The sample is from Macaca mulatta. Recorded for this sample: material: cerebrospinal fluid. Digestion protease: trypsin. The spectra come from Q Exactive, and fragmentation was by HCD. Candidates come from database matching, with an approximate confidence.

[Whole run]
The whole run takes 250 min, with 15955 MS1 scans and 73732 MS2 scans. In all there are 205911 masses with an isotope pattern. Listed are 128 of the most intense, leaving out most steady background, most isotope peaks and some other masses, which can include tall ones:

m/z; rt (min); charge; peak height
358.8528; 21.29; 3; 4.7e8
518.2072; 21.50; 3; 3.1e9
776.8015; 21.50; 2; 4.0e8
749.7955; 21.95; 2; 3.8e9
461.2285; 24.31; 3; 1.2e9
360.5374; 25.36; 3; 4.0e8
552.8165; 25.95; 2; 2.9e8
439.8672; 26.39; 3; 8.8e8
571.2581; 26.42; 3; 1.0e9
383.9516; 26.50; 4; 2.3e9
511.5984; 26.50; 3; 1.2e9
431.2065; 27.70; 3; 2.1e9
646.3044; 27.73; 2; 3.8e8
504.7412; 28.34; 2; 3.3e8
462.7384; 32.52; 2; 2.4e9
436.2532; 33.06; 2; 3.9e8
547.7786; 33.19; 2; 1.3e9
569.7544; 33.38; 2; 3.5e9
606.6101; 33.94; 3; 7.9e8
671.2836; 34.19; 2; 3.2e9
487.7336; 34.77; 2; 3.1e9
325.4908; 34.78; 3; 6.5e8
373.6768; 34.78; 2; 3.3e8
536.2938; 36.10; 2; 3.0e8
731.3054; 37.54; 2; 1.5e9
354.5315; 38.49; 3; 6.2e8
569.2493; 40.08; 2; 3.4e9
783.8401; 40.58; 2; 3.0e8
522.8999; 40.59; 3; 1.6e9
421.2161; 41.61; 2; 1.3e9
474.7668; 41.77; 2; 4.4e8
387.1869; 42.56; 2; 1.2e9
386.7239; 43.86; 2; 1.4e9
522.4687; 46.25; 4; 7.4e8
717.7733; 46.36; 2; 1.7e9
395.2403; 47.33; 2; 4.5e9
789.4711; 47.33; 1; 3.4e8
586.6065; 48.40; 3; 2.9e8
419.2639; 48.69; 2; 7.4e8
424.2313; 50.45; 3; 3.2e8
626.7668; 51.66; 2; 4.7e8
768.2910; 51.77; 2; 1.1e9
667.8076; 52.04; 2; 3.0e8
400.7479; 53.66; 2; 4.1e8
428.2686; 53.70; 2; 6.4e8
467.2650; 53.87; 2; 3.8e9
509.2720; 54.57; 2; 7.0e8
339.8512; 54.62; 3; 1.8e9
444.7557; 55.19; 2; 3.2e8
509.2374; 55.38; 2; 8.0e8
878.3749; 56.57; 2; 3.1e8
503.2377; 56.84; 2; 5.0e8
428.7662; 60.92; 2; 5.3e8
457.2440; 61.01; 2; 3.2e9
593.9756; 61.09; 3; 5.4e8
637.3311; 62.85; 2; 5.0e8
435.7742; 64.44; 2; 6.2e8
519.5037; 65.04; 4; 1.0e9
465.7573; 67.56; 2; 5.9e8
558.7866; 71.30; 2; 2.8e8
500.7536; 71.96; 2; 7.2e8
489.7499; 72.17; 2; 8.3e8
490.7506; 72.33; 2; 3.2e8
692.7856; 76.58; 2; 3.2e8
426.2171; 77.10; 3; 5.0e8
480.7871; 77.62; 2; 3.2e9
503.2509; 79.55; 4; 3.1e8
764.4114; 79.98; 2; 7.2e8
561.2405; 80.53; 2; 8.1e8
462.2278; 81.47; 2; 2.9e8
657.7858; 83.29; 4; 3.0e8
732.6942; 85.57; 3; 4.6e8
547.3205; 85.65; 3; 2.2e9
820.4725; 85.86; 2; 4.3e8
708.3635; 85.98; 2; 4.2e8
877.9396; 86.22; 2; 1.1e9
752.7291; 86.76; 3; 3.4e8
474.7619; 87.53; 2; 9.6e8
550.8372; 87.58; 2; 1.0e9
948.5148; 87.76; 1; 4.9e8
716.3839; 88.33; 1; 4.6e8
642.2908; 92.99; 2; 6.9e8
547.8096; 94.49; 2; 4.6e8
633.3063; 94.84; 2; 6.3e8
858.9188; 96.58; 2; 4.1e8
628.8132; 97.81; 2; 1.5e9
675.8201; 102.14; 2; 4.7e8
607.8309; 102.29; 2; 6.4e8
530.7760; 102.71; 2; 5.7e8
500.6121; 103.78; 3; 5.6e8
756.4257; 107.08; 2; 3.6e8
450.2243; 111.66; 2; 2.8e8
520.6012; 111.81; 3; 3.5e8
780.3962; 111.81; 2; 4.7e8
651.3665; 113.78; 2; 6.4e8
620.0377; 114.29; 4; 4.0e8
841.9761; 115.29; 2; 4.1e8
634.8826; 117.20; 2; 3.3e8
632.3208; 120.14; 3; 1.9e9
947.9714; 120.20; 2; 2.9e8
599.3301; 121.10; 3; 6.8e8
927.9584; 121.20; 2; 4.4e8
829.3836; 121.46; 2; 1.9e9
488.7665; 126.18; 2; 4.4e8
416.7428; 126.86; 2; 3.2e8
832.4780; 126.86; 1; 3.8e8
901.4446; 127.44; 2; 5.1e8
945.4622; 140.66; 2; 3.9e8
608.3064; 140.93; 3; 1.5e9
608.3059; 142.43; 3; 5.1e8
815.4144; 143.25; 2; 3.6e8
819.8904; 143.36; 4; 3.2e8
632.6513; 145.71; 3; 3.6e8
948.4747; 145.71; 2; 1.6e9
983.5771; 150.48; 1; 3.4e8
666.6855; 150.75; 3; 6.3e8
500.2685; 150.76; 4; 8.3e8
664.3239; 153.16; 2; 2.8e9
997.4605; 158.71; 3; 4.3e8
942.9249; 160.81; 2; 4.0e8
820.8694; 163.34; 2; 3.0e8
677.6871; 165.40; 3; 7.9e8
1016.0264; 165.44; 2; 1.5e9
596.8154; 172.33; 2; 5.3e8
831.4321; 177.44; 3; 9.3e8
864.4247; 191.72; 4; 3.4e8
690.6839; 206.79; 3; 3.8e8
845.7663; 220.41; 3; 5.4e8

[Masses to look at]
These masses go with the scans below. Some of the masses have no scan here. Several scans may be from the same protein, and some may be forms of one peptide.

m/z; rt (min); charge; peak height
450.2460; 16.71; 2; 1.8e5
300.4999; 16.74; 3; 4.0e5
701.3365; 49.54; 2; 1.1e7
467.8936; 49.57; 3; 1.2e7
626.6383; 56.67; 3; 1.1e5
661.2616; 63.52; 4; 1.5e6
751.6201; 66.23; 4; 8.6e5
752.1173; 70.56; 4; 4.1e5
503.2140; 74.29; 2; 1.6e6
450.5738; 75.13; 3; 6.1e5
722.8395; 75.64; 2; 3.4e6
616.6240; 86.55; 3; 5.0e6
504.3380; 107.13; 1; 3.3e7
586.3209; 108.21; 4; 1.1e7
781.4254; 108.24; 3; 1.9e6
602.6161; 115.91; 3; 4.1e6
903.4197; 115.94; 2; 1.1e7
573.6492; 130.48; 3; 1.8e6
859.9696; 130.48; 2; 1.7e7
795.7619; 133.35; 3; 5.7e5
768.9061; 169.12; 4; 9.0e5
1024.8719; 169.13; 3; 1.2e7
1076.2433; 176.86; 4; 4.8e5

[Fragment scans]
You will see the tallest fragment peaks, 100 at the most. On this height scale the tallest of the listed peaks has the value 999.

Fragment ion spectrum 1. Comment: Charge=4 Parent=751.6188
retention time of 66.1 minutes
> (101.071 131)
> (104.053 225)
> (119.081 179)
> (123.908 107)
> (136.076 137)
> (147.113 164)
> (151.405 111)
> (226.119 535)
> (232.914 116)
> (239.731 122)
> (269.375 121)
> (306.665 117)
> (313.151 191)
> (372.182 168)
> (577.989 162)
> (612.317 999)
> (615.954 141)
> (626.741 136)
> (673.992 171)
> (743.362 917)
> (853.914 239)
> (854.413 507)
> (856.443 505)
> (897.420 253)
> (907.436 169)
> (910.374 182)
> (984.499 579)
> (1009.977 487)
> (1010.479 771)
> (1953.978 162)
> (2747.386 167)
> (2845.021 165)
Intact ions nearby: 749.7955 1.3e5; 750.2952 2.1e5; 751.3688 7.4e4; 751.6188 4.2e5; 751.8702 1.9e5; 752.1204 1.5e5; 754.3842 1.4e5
Match: RQAQQMIQPQSPVAVSQSKPGC(cam)YDNGK as its M+1 isotope
Confidence: probable
From: Fibronectin (FN1, G7N8U7)
Annotation: 101.07 [immonium Q]; 104.05 [immonium M]; 136.08 [immonium Y]; 147.11 [y1]; 226.12 [int QP]; 306.67 [b5++]; 313.15 [int PQS]; 372.18 [b6++]; 612.32 [b5]; 743.36 [b6]; 853.91 [y16++]; 854.41 [y16++ M+1]; 856.44 [b7]; 897.42 [y17++]; 910.37 [y8]; 984.50 [b8]; 1009.98 [y19++]; 1010.48 [y19++ M+1]

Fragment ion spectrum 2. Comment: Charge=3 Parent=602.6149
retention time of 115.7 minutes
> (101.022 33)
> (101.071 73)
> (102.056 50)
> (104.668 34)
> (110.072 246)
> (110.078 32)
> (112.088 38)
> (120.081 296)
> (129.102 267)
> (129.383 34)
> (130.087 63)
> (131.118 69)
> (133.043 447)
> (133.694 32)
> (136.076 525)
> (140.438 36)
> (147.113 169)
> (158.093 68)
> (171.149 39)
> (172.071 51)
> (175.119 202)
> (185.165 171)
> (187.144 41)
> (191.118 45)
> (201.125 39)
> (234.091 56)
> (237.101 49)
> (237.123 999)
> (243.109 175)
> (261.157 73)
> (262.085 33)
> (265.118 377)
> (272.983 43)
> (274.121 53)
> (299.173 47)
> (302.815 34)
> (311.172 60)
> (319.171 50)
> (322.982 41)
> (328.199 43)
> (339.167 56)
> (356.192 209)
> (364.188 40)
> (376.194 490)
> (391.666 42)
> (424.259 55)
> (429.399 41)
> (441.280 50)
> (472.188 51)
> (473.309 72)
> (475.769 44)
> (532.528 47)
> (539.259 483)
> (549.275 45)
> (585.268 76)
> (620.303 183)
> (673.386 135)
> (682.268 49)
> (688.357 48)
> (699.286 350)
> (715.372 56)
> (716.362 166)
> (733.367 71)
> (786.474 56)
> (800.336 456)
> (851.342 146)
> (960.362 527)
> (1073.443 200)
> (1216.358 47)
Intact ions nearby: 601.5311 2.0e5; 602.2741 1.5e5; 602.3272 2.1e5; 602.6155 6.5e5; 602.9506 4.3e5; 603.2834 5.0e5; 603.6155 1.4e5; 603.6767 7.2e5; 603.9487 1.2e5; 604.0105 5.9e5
Match: TYLGNALIC(cam)TC(cam)YGGSR
Confidence: confident
From: Fibronectin (FN1, G7N8U7)
Annotation: 112.09 [immonium R-NH3]; 133.04 [immonium C(cam)]; 136.08 [immonium Y]; 158.09 [y1-NH3]; 172.07 [int GN]; 175.12 [y1]; 234.09 [int C(cam)T-CO]; 237.12 [a2]; 243.11 [int GNA]; 262.09 [int C(cam)T]; 265.12 [b2]; 274.12 [int IC(cam)]; 299.17 [int NAL]; 319.17 [y3]; 356.19 [int LGNA]; 376.19 [y4]; 391.67 [y7-H2O++]; 539.26 [y5]; 549.28 [b5]; 620.30 [b6]; 682.27 [y6-NH3]; 699.29 [y6]; 715.37 [b7-H2O]; 716.36 [b7-NH3]; 800.34 [y7]; 960.36 [y8]; 1073.44 [y9]

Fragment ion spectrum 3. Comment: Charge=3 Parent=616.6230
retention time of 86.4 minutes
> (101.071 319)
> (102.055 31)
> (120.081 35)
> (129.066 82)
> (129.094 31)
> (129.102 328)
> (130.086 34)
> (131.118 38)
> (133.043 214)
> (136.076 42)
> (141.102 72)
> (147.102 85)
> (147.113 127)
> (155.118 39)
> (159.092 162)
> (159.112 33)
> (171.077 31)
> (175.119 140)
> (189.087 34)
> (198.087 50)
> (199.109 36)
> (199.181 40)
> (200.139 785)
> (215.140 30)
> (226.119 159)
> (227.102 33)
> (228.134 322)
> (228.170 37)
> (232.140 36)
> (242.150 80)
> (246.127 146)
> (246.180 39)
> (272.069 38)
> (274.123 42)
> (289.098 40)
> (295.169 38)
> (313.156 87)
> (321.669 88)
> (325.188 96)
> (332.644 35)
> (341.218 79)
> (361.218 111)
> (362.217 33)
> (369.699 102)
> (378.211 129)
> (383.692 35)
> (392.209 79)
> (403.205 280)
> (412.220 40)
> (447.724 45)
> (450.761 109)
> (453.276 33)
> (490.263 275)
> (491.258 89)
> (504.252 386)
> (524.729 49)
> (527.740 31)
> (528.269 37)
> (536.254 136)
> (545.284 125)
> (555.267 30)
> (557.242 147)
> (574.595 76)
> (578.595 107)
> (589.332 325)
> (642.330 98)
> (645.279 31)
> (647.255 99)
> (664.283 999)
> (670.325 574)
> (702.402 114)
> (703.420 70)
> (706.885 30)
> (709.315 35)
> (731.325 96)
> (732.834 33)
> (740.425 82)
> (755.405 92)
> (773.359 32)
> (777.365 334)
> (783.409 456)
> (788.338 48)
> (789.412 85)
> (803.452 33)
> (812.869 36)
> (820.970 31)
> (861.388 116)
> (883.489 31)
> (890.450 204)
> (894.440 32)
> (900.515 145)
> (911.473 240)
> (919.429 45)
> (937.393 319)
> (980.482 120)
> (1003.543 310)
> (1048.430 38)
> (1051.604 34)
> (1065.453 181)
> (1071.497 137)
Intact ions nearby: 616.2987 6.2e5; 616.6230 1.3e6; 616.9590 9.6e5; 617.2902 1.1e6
Match: DNRGNLLQC(cam)IC(cam)TGNGR
Confidence: confident
From: Fibronectin (FN1, G7N8U7)
Annotation: 101.07 [immonium Q]; 133.04 [immonium C(cam)]; 175.12 [y1]; 232.14 [y2]; 332.64 [y6++]; 341.22 [int NLL]; 383.69 [b7-NH3++]; 392.21 [b7++]; 403.21 [y4]; 447.72 [b8-NH3++]; 504.25 [y5]; 527.74 [b9-NH3++]; 536.25 [b9++]; 557.24 [b5]; 642.33 [a6]; 647.26 [y6-NH3]; 664.28 [y6]; 670.33 [b6]; 777.37 [y7]; 783.41 [b7]; 894.44 [b8-NH3]; 911.47 [b8]; 937.39 [y8]; 1048.43 [y9-NH3]; 1065.45 [y9]; 1071.50 [b9]

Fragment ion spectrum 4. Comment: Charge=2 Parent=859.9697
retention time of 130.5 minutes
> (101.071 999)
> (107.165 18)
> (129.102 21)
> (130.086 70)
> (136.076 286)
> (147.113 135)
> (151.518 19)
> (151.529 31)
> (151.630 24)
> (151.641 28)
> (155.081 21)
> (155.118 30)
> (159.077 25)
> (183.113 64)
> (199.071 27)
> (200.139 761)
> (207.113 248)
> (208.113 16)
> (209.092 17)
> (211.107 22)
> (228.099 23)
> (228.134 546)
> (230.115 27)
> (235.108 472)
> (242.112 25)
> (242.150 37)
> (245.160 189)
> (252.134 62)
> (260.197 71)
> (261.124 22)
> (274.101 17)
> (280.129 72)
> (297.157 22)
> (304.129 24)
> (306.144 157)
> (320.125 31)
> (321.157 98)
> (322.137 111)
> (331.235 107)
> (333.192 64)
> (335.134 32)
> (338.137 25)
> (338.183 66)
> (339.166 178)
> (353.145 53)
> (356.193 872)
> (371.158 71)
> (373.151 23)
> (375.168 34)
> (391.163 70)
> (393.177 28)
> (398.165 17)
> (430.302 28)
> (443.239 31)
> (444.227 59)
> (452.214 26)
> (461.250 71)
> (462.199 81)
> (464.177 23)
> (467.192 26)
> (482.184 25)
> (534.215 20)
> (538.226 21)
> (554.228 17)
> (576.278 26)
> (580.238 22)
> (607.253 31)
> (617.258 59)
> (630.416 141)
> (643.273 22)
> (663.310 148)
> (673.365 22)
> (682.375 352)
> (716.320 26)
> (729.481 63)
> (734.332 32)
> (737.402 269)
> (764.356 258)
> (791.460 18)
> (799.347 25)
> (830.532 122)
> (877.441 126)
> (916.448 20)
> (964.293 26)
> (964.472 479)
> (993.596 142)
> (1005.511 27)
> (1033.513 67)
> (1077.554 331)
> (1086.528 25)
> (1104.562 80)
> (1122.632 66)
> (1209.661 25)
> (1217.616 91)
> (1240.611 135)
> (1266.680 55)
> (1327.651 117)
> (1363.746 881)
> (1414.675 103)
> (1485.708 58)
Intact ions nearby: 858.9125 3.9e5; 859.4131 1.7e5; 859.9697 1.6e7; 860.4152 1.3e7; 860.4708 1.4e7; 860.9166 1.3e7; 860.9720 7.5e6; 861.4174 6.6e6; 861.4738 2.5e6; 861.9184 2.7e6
Match: NLQPGSEYTVSLVAIK
Confidence: confident
From: Fibronectin (FN1, G7N8U7)
Annotation: 101.07 [immonium Q]; 129.10 [y1-H2O]; 130.09 [y1-NH3]; 136.08 [immonium Y]; 147.11 [y1]; 155.08 [int PG]; 200.14 [a2]; 211.11 [b2-NH3]; 228.13 [b2]; 242.11 [int PGS]; 242.15 [int LQ]; 260.20 [y2]; 274.10 [int GSE]; 331.24 [y3]; 338.18 [b3-H2O]; 339.17 [b3-NH3]; 356.19 [b3]; 371.16 [int PGSE]; 430.30 [y4]; 534.22 [int PGSEY]; 630.42 [y6]; 673.37 [y13-H2O++]; 682.38 [y13++]; 729.48 [y7]; 737.40 [y14-H2O++]; 830.53 [y8]; 993.60 [y9]; 1122.63 [y10]; 1209.66 [y11]; 1266.68 [y12]; 1363.75 [y13]
Probable co-eluting peptide: YAASSYLSLTSDQWK (2+), giving 235.11 [b2]; 306.14 [b3]; 333.19 [y2]; 393.18 [b4]; 461.25 [y3]; 576.28 [y4]; 643.27 [b6]; 663.31 [y5]; 764.36 [y6]; 877.44 [y7]; 964.47 [y8]; 1077.55 [y9]; 1240.61 [y10]; 1327.65 [y11]; 1414.68 [y12]

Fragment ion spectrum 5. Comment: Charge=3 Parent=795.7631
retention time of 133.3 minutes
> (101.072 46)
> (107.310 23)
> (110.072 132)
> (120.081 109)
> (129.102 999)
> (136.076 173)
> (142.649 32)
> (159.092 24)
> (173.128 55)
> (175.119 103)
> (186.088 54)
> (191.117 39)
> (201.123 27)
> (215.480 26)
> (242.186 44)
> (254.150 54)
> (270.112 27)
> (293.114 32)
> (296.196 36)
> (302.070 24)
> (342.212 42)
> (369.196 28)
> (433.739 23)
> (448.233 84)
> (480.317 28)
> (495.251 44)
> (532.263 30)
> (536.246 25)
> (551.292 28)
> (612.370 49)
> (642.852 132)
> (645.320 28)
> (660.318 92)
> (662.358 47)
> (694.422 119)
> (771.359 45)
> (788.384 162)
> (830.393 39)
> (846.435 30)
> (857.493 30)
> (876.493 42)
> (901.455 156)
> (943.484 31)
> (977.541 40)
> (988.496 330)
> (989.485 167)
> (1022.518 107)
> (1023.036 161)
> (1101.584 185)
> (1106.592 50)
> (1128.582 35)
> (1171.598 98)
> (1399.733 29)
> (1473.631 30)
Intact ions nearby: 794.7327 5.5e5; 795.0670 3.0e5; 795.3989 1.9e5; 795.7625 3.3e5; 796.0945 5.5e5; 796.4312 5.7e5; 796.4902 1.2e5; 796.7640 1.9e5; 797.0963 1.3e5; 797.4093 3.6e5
Match: (carb)-GLKPGVVYEGQLISIQQYGHR
Confidence: probable
From: Fibronectin (FN1, G7N8U7)
Annotation: 101.07 [immonium Q]; 110.07 [immonium H]; 136.08 [immonium Y]; 173.13 [int IS-CO]; 175.12 [y1]; 186.09 [int GQ]; 201.12 [int IS]; 242.19 [int LK]; 254.15 [int PGV]; 293.11 [int YE]; 342.21 [b3]; 369.20 [y3]; 532.26 [y4]; 551.29 [y9++]; 642.85 [b12++]; 645.32 [int PGVVYE]; 660.32 [y5]; 694.42 [b7]; 771.36 [y6-NH3]; 788.38 [y6]; 846.44 [y14++]; 857.49 [b8]; 901.46 [y7]; 988.50 [y8]; 1022.52 [y18++]; 1101.58 [y9]; 1171.60 [b11]; 1399.73 [y12]

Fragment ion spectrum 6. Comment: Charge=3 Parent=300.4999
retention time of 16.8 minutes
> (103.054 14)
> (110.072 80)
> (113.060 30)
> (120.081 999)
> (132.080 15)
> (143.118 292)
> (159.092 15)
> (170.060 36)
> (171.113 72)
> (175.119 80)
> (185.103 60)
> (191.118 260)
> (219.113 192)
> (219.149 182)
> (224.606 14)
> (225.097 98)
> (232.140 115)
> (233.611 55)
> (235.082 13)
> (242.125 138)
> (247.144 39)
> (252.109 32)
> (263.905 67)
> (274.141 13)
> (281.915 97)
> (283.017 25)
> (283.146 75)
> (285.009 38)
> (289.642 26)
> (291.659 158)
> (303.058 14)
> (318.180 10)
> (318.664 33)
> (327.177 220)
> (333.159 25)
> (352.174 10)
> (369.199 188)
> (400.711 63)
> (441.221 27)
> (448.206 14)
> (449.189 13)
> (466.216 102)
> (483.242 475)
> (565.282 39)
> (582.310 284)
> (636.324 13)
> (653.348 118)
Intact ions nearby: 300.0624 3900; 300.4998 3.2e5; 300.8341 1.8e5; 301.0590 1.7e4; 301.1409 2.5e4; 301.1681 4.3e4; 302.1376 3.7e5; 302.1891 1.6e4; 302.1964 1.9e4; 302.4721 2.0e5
Match: VFAVNHGR
Confidence: confident
From: Fibronectin (FN1, G7N8U7)
Annotation: 110.07 [immonium H]; 120.08 [immonium F]; 143.12 [int AV-CO]; 171.11 [int AV]; 175.12 [y1]; 185.10 [y3++]; 191.12 [int FA-CO]; 219.11 [int FA]; 219.15 [a2]; 232.14 [y2]; 233.61 [y4-NH3++]; 242.13 [y4++]; 247.14 [b2]; 252.11 [int NH]; 283.15 [y5-NH3++]; 291.66 [y5++]; 318.18 [b3]; 318.66 [y6-NH3++]; 327.18 [y6++]; 352.17 [y3-NH3]; 369.20 [y3]; 400.71 [y7++]; 466.22 [y4-NH3]; 483.24 [y4]; 565.28 [y5-NH3]; 582.31 [y5]; 636.32 [y6-NH3]; 653.35 [y6]

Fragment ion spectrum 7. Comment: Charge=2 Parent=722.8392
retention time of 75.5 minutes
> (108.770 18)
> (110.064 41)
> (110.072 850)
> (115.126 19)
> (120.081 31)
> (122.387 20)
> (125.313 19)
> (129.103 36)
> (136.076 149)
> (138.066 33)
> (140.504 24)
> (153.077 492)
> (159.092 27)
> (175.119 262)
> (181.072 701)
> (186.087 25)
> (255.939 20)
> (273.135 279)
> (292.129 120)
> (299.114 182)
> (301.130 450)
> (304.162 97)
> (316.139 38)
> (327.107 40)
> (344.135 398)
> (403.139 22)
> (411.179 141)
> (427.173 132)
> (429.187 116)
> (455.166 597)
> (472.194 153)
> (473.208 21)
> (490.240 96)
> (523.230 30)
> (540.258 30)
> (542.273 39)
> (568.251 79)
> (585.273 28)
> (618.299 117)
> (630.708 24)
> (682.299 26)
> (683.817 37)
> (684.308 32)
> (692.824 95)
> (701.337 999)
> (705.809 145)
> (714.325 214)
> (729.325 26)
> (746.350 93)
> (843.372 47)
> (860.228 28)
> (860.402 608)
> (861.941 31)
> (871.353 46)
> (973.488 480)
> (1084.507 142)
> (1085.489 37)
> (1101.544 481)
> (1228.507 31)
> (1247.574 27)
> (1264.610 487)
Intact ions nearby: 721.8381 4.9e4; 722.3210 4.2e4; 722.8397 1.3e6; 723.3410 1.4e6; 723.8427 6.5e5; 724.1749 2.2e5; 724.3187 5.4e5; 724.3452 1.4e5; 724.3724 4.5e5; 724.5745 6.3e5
Match: (carb)-HYQINQQWER
Confidence: probable
From: Fibronectin (FN1, G7N8U7)
Annotation: 110.07 [immonium H]; 136.08 [immonium Y]; 153.08 [a1]; 159.09 [immonium W]; 175.12 [y1]; 181.07 [b1]; 292.13 [int YQ]; 304.16 [y2]; 316.14 [a2]; 344.14 [b2]; 455.17 [b3-NH3]; 472.19 [b3]; 490.24 [y3]; 542.27 [y8-H2O++]; 568.25 [b4-NH3]; 585.27 [b4]; 618.30 [y4]; 682.30 [b5-NH3]; 714.33 [precursor-NH3++]; 729.33 [y5-NH3]; 746.35 [y5]; 843.37 [y6-NH3]; 860.40 [y6]; 973.49 [y7]; 1084.51 [y8-NH3]; 1101.54 [y8]; 1247.57 [y9-NH3]; 1264.61 [y9]

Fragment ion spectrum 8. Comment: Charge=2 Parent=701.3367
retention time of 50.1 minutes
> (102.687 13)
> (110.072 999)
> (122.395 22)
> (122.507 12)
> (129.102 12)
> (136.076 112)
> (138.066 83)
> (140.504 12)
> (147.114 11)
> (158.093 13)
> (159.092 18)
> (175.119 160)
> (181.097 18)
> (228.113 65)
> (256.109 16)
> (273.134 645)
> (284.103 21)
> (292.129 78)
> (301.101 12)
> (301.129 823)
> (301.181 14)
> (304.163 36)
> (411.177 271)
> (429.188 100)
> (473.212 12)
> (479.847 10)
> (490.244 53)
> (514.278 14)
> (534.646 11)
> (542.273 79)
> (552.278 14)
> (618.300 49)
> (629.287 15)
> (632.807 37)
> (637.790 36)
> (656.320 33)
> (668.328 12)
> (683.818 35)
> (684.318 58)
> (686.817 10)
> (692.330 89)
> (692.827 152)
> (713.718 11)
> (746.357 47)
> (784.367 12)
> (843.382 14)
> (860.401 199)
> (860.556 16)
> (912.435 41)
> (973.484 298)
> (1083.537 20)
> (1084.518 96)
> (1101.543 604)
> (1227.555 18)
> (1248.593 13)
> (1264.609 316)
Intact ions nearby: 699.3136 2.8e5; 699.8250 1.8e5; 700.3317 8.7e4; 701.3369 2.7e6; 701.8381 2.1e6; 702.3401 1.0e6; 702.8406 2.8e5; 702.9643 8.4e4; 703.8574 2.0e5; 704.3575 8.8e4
Compared with scan 7, the neutral mass is about 43.01 Da lighter. Recurring here: that scan's y2, y3, y4, y5, y6, y7, y8 and y9. Moved by the same mass: scan 7's b2 to 301.13, b3 to 429.19, b4 to 542.27.
Match: HYQINQQWER
Confidence: confident
From: Fibronectin (FN1, G7N8U7)
Annotation: 110.07 [immonium H]; 136.08 [immonium Y]; 158.09 [y1-NH3]; 159.09 [immonium W]; 175.12 [y1]; 273.13 [a2]; 292.13 [int YQ]; 301.13 [b2]; 304.16 [y2]; 411.18 [b3-H2O]; 429.19 [b3]; 473.21 [y3-NH3]; 490.24 [y3]; 514.28 [a4]; 542.27 [b4]; 618.30 [y4]; 632.81 [y9++]; 656.32 [b5]; 692.33 [precursor-H2O++]; 692.83 [precursor-NH3++]; 746.36 [y5]; 784.37 [b6]; 843.38 [y6-NH3]; 860.40 [y6]; 912.44 [b7]; 973.48 [y7]; 1083.54 [y8-H2O]; 1084.52 [y8-NH3]; 1101.54 [y8]; 1227.56 [b9]; 1264.61 [y9]

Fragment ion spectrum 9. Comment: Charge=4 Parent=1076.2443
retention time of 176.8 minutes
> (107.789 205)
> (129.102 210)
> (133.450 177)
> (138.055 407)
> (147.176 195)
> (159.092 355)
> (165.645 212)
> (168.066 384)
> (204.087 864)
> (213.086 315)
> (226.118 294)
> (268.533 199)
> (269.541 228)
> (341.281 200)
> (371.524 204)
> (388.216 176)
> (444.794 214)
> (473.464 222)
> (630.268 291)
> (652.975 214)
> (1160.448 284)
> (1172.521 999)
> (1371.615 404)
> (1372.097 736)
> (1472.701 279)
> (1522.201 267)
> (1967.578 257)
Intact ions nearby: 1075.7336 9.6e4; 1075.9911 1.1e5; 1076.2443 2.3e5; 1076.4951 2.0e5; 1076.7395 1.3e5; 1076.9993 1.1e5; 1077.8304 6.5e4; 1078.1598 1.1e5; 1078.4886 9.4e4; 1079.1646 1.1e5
Match: AMC(cam)GGELSEPAGVVLSPDWPQSYSPGQDC(cam)VWGLHVQEEK as its M+2 isotope
Confidence: possible
From: Seizure 6-like protein 2 (SEZ6L2, H9FSV3), if the peptide is right
Annotation: 129.10 [y1-H2O]; 159.09 [immonium W]; 226.12 [int PAG]; 1160.45 [b12]; 1172.52 [y20++]; 1371.62 [y23++]

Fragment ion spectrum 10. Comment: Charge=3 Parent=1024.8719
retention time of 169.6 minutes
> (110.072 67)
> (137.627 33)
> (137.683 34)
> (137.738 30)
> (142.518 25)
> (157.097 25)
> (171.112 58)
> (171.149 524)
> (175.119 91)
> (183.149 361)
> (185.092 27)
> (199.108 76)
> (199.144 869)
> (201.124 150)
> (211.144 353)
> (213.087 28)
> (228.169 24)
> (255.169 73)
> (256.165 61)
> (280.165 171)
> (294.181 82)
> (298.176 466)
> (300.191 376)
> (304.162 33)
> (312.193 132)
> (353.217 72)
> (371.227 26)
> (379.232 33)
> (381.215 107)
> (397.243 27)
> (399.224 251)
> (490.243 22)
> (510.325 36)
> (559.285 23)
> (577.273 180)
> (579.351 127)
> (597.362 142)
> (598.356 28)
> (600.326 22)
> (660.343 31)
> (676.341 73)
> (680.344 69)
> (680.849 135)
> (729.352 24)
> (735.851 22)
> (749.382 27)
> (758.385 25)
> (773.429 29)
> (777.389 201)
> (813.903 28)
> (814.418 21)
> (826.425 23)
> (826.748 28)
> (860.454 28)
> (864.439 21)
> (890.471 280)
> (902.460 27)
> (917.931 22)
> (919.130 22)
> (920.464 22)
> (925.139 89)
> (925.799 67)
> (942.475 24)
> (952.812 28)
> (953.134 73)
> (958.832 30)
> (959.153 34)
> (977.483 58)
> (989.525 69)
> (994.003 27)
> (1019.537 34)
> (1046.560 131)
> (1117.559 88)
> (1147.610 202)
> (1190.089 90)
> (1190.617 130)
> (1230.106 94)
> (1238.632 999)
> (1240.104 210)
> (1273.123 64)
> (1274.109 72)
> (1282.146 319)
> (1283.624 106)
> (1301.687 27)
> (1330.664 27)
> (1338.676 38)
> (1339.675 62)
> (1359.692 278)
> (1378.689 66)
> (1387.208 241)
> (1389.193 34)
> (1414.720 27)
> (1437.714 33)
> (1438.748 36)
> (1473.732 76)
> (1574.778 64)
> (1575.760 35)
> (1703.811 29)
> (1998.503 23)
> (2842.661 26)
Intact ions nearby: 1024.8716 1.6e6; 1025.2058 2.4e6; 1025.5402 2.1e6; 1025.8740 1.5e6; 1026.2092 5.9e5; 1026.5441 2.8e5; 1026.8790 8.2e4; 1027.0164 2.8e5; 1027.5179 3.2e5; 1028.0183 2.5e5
Match: VVTPLSPPTNLHLETNPDTGVLTVSWER
Confidence: confident
From: Fibronectin (FN1, G7N8U7)
Annotation: 110.07 [immonium H]; 157.10 [int GV]; 171.11 [int TP-CO]; 171.15 [a2]; 175.12 [y1]; 183.15 [int PL-CO]; 185.09 [int SP]; 199.11 [int TP]; 199.14 [b2]; 201.12 [int VT]; 211.14 [int PL]; 213.09 [int PD]; 280.17 [int VTP-H2O]; 294.18 [int TPL-H2O]; 298.18 [int VTP]; 300.19 [b3]; 304.16 [y2]; 312.19 [int TPL]; 371.23 [int TGVL]; 379.23 [b4-H2O]; 397.24 [b4]; 399.22 [int TPLS]; 490.24 [y3]; 510.33 [b5]; 577.27 [y4]; 579.35 [b6-H2O]; 597.36 [b6]; 660.34 [int PPTNLH]; 676.34 [y5]; 680.34 [y12++]; 777.39 [y6]; 890.47 [y7]; 925.14 [y25+++]; 977.48 [y17++]; 989.53 [y8]; 1046.56 [y9]; 1147.61 [y10]; 1190.09 [y21++]; 1190.62 [b23-NH3++]; 1230.11 [y22-NH3++]; 1238.63 [y22++]; 1273.12 [y23-H2O++]; 1282.15 [y23++]; 1338.68 [y24++]; 1359.69 [y12]; 1378.69 [y25-NH3++]; 1387.21 [y25++]; 1437.71 [y26++]; 1473.73 [y13]; 1574.78 [y14]; 1703.81 [y15]

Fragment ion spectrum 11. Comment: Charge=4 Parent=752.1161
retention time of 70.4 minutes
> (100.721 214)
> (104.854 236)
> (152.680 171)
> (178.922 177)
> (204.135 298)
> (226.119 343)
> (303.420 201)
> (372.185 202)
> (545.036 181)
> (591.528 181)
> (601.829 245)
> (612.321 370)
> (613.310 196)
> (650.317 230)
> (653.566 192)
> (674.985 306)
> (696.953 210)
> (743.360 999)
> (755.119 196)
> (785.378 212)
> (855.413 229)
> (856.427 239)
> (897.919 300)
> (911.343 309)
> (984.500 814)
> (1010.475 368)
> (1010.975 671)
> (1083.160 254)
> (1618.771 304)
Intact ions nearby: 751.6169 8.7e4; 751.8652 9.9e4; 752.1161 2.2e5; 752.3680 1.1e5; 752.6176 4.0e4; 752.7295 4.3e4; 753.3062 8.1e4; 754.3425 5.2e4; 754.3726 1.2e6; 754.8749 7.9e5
Match: RQAQQMIQPQSPVAVSQSKPGC(cam)YDN(deam)GK as its M+2 isotope
Confidence: possible
From: Fibronectin (FN1, G7N8U7), if the peptide is right
Annotation: 204.14 [y2]; 226.12 [int QP]; 372.19 [b6++]; 612.32 [b5]; 743.36 [b6]; 897.92 [y17++]; 984.50 [b8]; 1010.48 [y19++]; 1010.98 [y19++ M+1]

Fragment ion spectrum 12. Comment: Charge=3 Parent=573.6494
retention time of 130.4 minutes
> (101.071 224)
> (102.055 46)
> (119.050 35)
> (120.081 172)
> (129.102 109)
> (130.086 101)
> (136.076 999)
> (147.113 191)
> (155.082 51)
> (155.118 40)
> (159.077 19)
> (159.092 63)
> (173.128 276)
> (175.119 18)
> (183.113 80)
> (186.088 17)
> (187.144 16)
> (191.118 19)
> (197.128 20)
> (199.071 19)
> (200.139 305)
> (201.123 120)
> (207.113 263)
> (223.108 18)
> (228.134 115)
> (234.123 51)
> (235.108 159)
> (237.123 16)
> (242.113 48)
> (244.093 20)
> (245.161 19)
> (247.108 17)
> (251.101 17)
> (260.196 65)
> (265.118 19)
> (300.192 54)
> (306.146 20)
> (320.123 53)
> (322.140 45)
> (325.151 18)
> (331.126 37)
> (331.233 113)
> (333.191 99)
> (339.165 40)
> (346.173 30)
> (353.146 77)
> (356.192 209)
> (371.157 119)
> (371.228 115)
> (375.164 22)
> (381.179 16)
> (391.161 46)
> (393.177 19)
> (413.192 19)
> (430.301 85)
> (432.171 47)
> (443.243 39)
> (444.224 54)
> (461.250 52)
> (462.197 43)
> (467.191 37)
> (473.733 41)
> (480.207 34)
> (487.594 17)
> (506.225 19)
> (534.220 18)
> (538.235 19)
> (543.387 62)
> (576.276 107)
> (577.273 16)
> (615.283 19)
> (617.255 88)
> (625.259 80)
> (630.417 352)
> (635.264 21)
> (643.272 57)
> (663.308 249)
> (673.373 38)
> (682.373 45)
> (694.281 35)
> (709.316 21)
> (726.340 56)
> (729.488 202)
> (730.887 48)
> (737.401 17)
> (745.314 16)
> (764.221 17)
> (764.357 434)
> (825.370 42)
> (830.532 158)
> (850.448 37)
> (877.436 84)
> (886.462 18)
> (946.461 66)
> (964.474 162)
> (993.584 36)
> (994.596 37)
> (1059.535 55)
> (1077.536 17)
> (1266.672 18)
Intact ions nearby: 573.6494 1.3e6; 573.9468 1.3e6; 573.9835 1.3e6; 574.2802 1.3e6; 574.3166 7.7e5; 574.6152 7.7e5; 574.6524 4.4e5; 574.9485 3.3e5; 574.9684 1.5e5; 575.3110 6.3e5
Same neutral mass as scan 4, at another charge and at about the same time. The peaks in common include that scan's y1, y2, y3, y4, y6, y7, y8 and y13++.
Match: NLQPGSEYTVSLVAIK
Confidence: confident
From: Fibronectin (FN1, G7N8U7)
Annotation: 101.07 [immonium Q]; 102.06 [immonium E]; 129.10 [y1-H2O]; 130.09 [y1-NH3]; 136.08 [immonium Y]; 147.11 [y1]; 200.14 [a2]; 228.13 [b2]; 242.11 [int PGS]; 260.20 [y2]; 300.19 [int VSL]; 331.23 [y3]; 339.17 [b3-NH3]; 356.19 [b3]; 371.16 [int PGSE]; 371.23 [int SLVA]; 430.30 [y4]; 534.22 [int PGSEY]; 543.39 [y5]; 630.42 [y6]; 635.26 [int PGSEYT]; 673.37 [y13-H2O++]; 682.37 [y13++]; 709.32 [b7-NH3]; 726.34 [b7]; 729.49 [y7]; 737.40 [y14-H2O++]; 830.53 [y8]
Probable co-eluting peptide: YAASSYLSLTSDQWK (3+), giving 235.11 [b2]; 306.15 [b3]; 333.19 [y2]; 393.18 [b4]; 461.25 [y3]; 480.21 [b5]; 576.28 [y4]; 643.27 [b6]; 663.31 [y5]; 764.36 [y6]; 877.44 [y7]; 964.47 [y8]

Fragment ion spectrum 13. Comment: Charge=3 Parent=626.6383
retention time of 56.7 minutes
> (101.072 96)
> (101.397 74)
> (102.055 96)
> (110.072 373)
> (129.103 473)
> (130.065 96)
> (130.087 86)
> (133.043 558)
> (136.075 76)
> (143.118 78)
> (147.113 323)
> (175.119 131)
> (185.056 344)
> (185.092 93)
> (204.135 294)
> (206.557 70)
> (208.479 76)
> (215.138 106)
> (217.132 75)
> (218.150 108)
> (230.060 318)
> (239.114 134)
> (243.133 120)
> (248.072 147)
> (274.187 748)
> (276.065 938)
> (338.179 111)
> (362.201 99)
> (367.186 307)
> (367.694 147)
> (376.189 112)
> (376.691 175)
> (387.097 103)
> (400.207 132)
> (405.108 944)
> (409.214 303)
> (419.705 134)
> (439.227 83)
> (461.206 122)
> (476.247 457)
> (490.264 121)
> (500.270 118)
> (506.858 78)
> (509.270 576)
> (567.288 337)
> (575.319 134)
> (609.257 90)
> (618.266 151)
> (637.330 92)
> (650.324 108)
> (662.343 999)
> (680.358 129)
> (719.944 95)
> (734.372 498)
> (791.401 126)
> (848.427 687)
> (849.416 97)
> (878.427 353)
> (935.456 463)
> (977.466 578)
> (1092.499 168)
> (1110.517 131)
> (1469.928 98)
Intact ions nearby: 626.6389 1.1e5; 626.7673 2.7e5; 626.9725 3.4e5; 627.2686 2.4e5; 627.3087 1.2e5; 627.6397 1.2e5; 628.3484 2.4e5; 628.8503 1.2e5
Match: HTTVQTTSSGSGPFTDVR
Confidence: confident
From: Fibronectin (FN1, G7N8U7)
Annotation: 101.07 [immonium Q]; 110.07 [immonium H]; 175.12 [y1]; 239.11 [b2]; 274.19 [y2]; 367.69 [y6++]; 376.19 [b7-H2O++]; 419.71 [b8-H2O++]; 439.23 [b4]; 490.26 [y4]; 567.29 [b5]; 637.33 [y5]; 650.32 [b6-H2O]; 734.37 [y6]; 791.40 [y7]; 878.43 [y8]; 935.46 [y9]; 1092.50 [y11-NH3]
Probable co-eluting peptide: C(cam)DEWSVNSAGK (2+), giving 147.11 [y1]; 204.14 [y2]; 276.07 [b2]; 362.20 [y4]; 405.11 [b3]; 476.25 [y5]; 662.34 [y7]; 848.43 [y8]; 977.47 [y9]

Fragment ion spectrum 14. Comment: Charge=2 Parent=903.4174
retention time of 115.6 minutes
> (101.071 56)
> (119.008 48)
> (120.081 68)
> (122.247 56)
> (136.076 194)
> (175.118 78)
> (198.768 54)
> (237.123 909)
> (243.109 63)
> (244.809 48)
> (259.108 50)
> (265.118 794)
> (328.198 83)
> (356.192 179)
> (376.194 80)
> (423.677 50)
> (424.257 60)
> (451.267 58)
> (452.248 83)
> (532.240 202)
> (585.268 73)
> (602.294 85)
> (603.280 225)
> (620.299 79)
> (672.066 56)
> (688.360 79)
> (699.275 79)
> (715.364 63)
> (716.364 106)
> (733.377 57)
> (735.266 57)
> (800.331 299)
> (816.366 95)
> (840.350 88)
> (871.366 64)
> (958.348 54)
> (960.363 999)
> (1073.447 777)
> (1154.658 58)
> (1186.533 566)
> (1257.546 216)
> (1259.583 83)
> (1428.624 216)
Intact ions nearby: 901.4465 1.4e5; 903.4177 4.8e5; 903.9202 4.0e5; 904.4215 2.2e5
Same neutral mass as scan 2, at another charge and at about the same time. Shared peaks include scan 2's b2, b6, y1, y4, y6, y7, y8 and y9.
Match: TYLGNALIC(cam)TC(cam)YGGSR
Confidence: confident
From: Fibronectin (FN1, G7N8U7)
Annotation: 136.08 [immonium Y]; 175.12 [y1]; 237.12 [a2]; 243.11 [int GNA]; 265.12 [b2]; 356.19 [int LGNA]; 376.19 [y4]; 532.24 [b5-NH3]; 602.29 [b6-H2O]; 603.28 [b6-NH3]; 620.30 [b6]; 699.28 [y6]; 715.36 [b7-H2O]; 716.36 [b7-NH3]; 733.38 [b7]; 800.33 [y7]; 960.36 [y8]; 1073.45 [y9]; 1186.53 [y10]; 1428.62 [y13]

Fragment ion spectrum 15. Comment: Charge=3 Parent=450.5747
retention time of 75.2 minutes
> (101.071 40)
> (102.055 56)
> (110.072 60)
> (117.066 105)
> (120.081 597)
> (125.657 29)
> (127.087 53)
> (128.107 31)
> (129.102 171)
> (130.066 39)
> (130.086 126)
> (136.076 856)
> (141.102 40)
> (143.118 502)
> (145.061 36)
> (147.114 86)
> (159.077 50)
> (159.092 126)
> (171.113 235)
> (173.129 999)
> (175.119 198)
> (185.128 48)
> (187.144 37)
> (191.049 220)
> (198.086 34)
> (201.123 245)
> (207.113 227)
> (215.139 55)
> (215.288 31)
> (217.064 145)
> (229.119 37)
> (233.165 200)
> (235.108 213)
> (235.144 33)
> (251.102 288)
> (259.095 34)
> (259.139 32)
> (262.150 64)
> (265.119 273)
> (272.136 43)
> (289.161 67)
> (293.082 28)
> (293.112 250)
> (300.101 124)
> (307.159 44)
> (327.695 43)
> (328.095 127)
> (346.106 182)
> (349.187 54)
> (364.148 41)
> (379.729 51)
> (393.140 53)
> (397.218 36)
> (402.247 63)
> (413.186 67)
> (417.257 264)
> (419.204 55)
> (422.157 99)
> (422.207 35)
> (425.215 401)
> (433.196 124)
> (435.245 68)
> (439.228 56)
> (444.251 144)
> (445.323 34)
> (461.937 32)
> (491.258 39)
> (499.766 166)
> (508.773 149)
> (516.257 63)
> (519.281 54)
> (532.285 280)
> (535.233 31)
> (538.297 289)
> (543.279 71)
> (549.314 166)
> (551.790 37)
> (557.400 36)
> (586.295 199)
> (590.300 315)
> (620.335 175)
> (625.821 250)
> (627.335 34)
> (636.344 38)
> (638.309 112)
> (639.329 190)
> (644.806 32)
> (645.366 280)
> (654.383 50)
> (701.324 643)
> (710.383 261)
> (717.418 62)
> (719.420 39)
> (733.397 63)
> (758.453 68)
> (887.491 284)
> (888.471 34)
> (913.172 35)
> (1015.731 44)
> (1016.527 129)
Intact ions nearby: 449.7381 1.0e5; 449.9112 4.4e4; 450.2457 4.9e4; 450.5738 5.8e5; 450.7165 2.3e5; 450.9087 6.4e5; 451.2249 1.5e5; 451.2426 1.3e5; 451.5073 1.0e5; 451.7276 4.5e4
Match: VAYEELLDNRK
Confidence: confident
From: Seizure 6-like protein 2 (SEZ6L2, H9FSV3)
Annotation: 102.06 [immonium E]; 129.10 [y1-H2O]; 130.09 [y1-NH3]; 136.08 [immonium Y]; 143.12 [a2]; 147.11 [y1]; 171.11 [b2]; 364.15 [int AYE]; 379.73 [y6++]; 417.26 [y3]; 422.16 [int YEE]; 435.25 [y7-H2O++]; 444.25 [y7++]; 499.77 [y8-H2O++]; 508.77 [y8++]; 532.29 [y4]; 590.30 [y9++]; 625.82 [y10++]; 645.37 [y5]; 758.45 [y6]; 887.49 [y7]; 1016.53 [y8]
Probable co-eluting peptide: RFDPVPAQYVR (3+), giving 175.12 [y1]; 419.20 [b3]; 516.26 [b4]; 636.34 [y5]; 733.40 [y6]

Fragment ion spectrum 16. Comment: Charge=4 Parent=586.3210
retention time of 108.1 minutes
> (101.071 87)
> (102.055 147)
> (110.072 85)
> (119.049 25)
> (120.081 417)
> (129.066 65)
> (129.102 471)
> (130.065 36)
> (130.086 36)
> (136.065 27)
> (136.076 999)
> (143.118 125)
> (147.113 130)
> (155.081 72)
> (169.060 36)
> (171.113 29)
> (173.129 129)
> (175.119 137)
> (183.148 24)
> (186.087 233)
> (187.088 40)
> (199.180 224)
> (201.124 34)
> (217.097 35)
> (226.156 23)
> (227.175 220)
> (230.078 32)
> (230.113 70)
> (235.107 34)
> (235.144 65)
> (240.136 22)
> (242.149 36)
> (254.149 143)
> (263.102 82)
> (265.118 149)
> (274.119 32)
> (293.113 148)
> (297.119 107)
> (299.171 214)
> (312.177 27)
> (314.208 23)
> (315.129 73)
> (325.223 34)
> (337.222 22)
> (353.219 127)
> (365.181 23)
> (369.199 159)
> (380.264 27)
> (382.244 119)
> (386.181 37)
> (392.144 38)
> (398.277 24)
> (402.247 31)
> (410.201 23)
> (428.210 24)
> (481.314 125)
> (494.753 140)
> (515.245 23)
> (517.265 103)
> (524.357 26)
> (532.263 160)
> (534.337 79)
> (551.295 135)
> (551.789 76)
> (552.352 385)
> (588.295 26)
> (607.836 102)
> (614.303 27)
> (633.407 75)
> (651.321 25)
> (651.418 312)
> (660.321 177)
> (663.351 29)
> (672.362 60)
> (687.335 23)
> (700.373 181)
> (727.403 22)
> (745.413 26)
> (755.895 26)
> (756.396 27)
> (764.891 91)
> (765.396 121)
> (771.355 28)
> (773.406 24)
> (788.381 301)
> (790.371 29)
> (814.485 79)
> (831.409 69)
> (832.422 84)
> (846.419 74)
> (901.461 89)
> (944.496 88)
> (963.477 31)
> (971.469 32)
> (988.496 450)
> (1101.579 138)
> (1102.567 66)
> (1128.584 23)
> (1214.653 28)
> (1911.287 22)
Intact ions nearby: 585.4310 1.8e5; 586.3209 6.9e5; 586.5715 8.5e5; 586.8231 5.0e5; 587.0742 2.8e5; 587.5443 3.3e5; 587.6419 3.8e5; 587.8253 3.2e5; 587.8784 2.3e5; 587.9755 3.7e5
Compared with scan 5, the neutral mass is about 43.01 Da lighter. The peaks in common include scan 5's y4, y5, y6, y7, y8, y9, y9++ and y14++. Moved by the same mass: scan 5's b7 to 651.42, b8 to 814.49.
Match: GLKPGVVYEGQLISIQQYGHR
Confidence: confident
From: Fibronectin (FN1, G7N8U7)
Annotation: 101.07 [immonium Q]; 102.06 [immonium E]; 110.07 [immonium H]; 136.08 [immonium Y]; 143.12 [a2]; 155.08 [int PG]; 171.11 [b2]; 173.13 [int IS-CO]; 175.12 [y1]; 186.09 [int GQ]; 199.18 [int LI-CO]; 201.12 [int IS]; 226.16 [int KP]; 227.18 [int LI]; 242.15 [int QL]; 254.15 [int PGV]; 265.12 [int YE-CO]; 293.11 [int YE]; 297.12 [int EGQ-H2O]; 299.17 [int GQL]; 312.18 [y2]; 314.21 [int LIS]; 315.13 [int EGQ]; 353.22 [int PGVV]; 369.20 [y3]; 382.24 [int KPGV]; 386.18 [y6-NH3++]; 494.75 [y8++]; 515.25 [y4-NH3]; 524.36 [a6]; 532.26 [y4]; 534.34 [b6-H2O]; 551.30 [y9++]; 552.35 [b6]; 607.84 [y10++]; 633.41 [b7-H2O]; 651.42 [b7]; 660.32 [y5]; 663.35 [y11-NH3++]; 700.37 [y12++]; 755.90 [y13-H2O++]; 756.40 [y13-NH3++]; 764.89 [y13++]; 765.40 [y13++ M+1]; 771.36 [y6-NH3]; 788.38 [y6]; 814.49 [b8]; 846.42 [y14++]; 901.46 [y7]; 971.47 [y8-NH3]; 988.50 [y8]; 1101.58 [y9]; 1214.65 [y10]

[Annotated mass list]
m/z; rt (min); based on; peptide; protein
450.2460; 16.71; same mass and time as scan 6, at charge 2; VFAVNHGR; FN1
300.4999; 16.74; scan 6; VFAVNHGR; FN1
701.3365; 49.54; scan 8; HYQINQQWER; FN1
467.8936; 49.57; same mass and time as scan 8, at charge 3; HYQINQQWER; FN1
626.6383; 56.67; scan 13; HTTVQTTSSGSGPFTDVR; FN1
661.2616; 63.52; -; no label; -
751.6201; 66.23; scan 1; RQAQQMIQPQSPVAVSQSKPGC(cam)YDNGK as its M+1 isotope; FN1
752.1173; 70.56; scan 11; RQAQQMIQPQSPVAVSQSKPGC(cam)YDN(deam)GK as its M+2 isotope (uncertain); FN1, if the peptide is right
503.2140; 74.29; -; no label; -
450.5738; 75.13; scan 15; VAYEELLDNRK; SEZ6L2
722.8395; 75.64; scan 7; (carb)-HYQINQQWER; FN1
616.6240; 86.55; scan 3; DNRGNLLQC(cam)IC(cam)TGNGR; FN1
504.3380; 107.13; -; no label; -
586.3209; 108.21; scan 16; GLKPGVVYEGQLISIQQYGHR; FN1
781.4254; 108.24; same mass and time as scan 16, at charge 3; GLKPGVVYEGQLISIQQYGHR; FN1
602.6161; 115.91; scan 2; TYLGNALIC(cam)TC(cam)YGGSR; FN1
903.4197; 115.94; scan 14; TYLGNALIC(cam)TC(cam)YGGSR; FN1
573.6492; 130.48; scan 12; NLQPGSEYTVSLVAIK; FN1
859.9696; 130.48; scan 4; NLQPGSEYTVSLVAIK; FN1
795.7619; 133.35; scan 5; (carb)-GLKPGVVYEGQLISIQQYGHR; FN1
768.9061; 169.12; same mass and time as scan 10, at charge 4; VVTPLSPPTNLHLETNPDTGVLTVSWER; FN1
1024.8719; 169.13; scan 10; VVTPLSPPTNLHLETNPDTGVLTVSWER; FN1
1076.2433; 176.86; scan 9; AMC(cam)GGELSEPAGVVLSPDWPQSYSPGQDC(cam)VWGLHVQEEK as its M+2 isotope (uncertain); SEZ6L2, if the peptide is right

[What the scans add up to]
- Scans 1, 2, 3, 4, 5, 6, 7, 8, 10, 12, 13, 14 and 16: 9 peptides of Fibronectin (FN1, G7N8U7). These scans cover residues 31-83, 250-265, 273-290, 670-690, 977-984, 1055-1070 and 1170-1197 of its 2477 residues. Scan 11 may belong here too.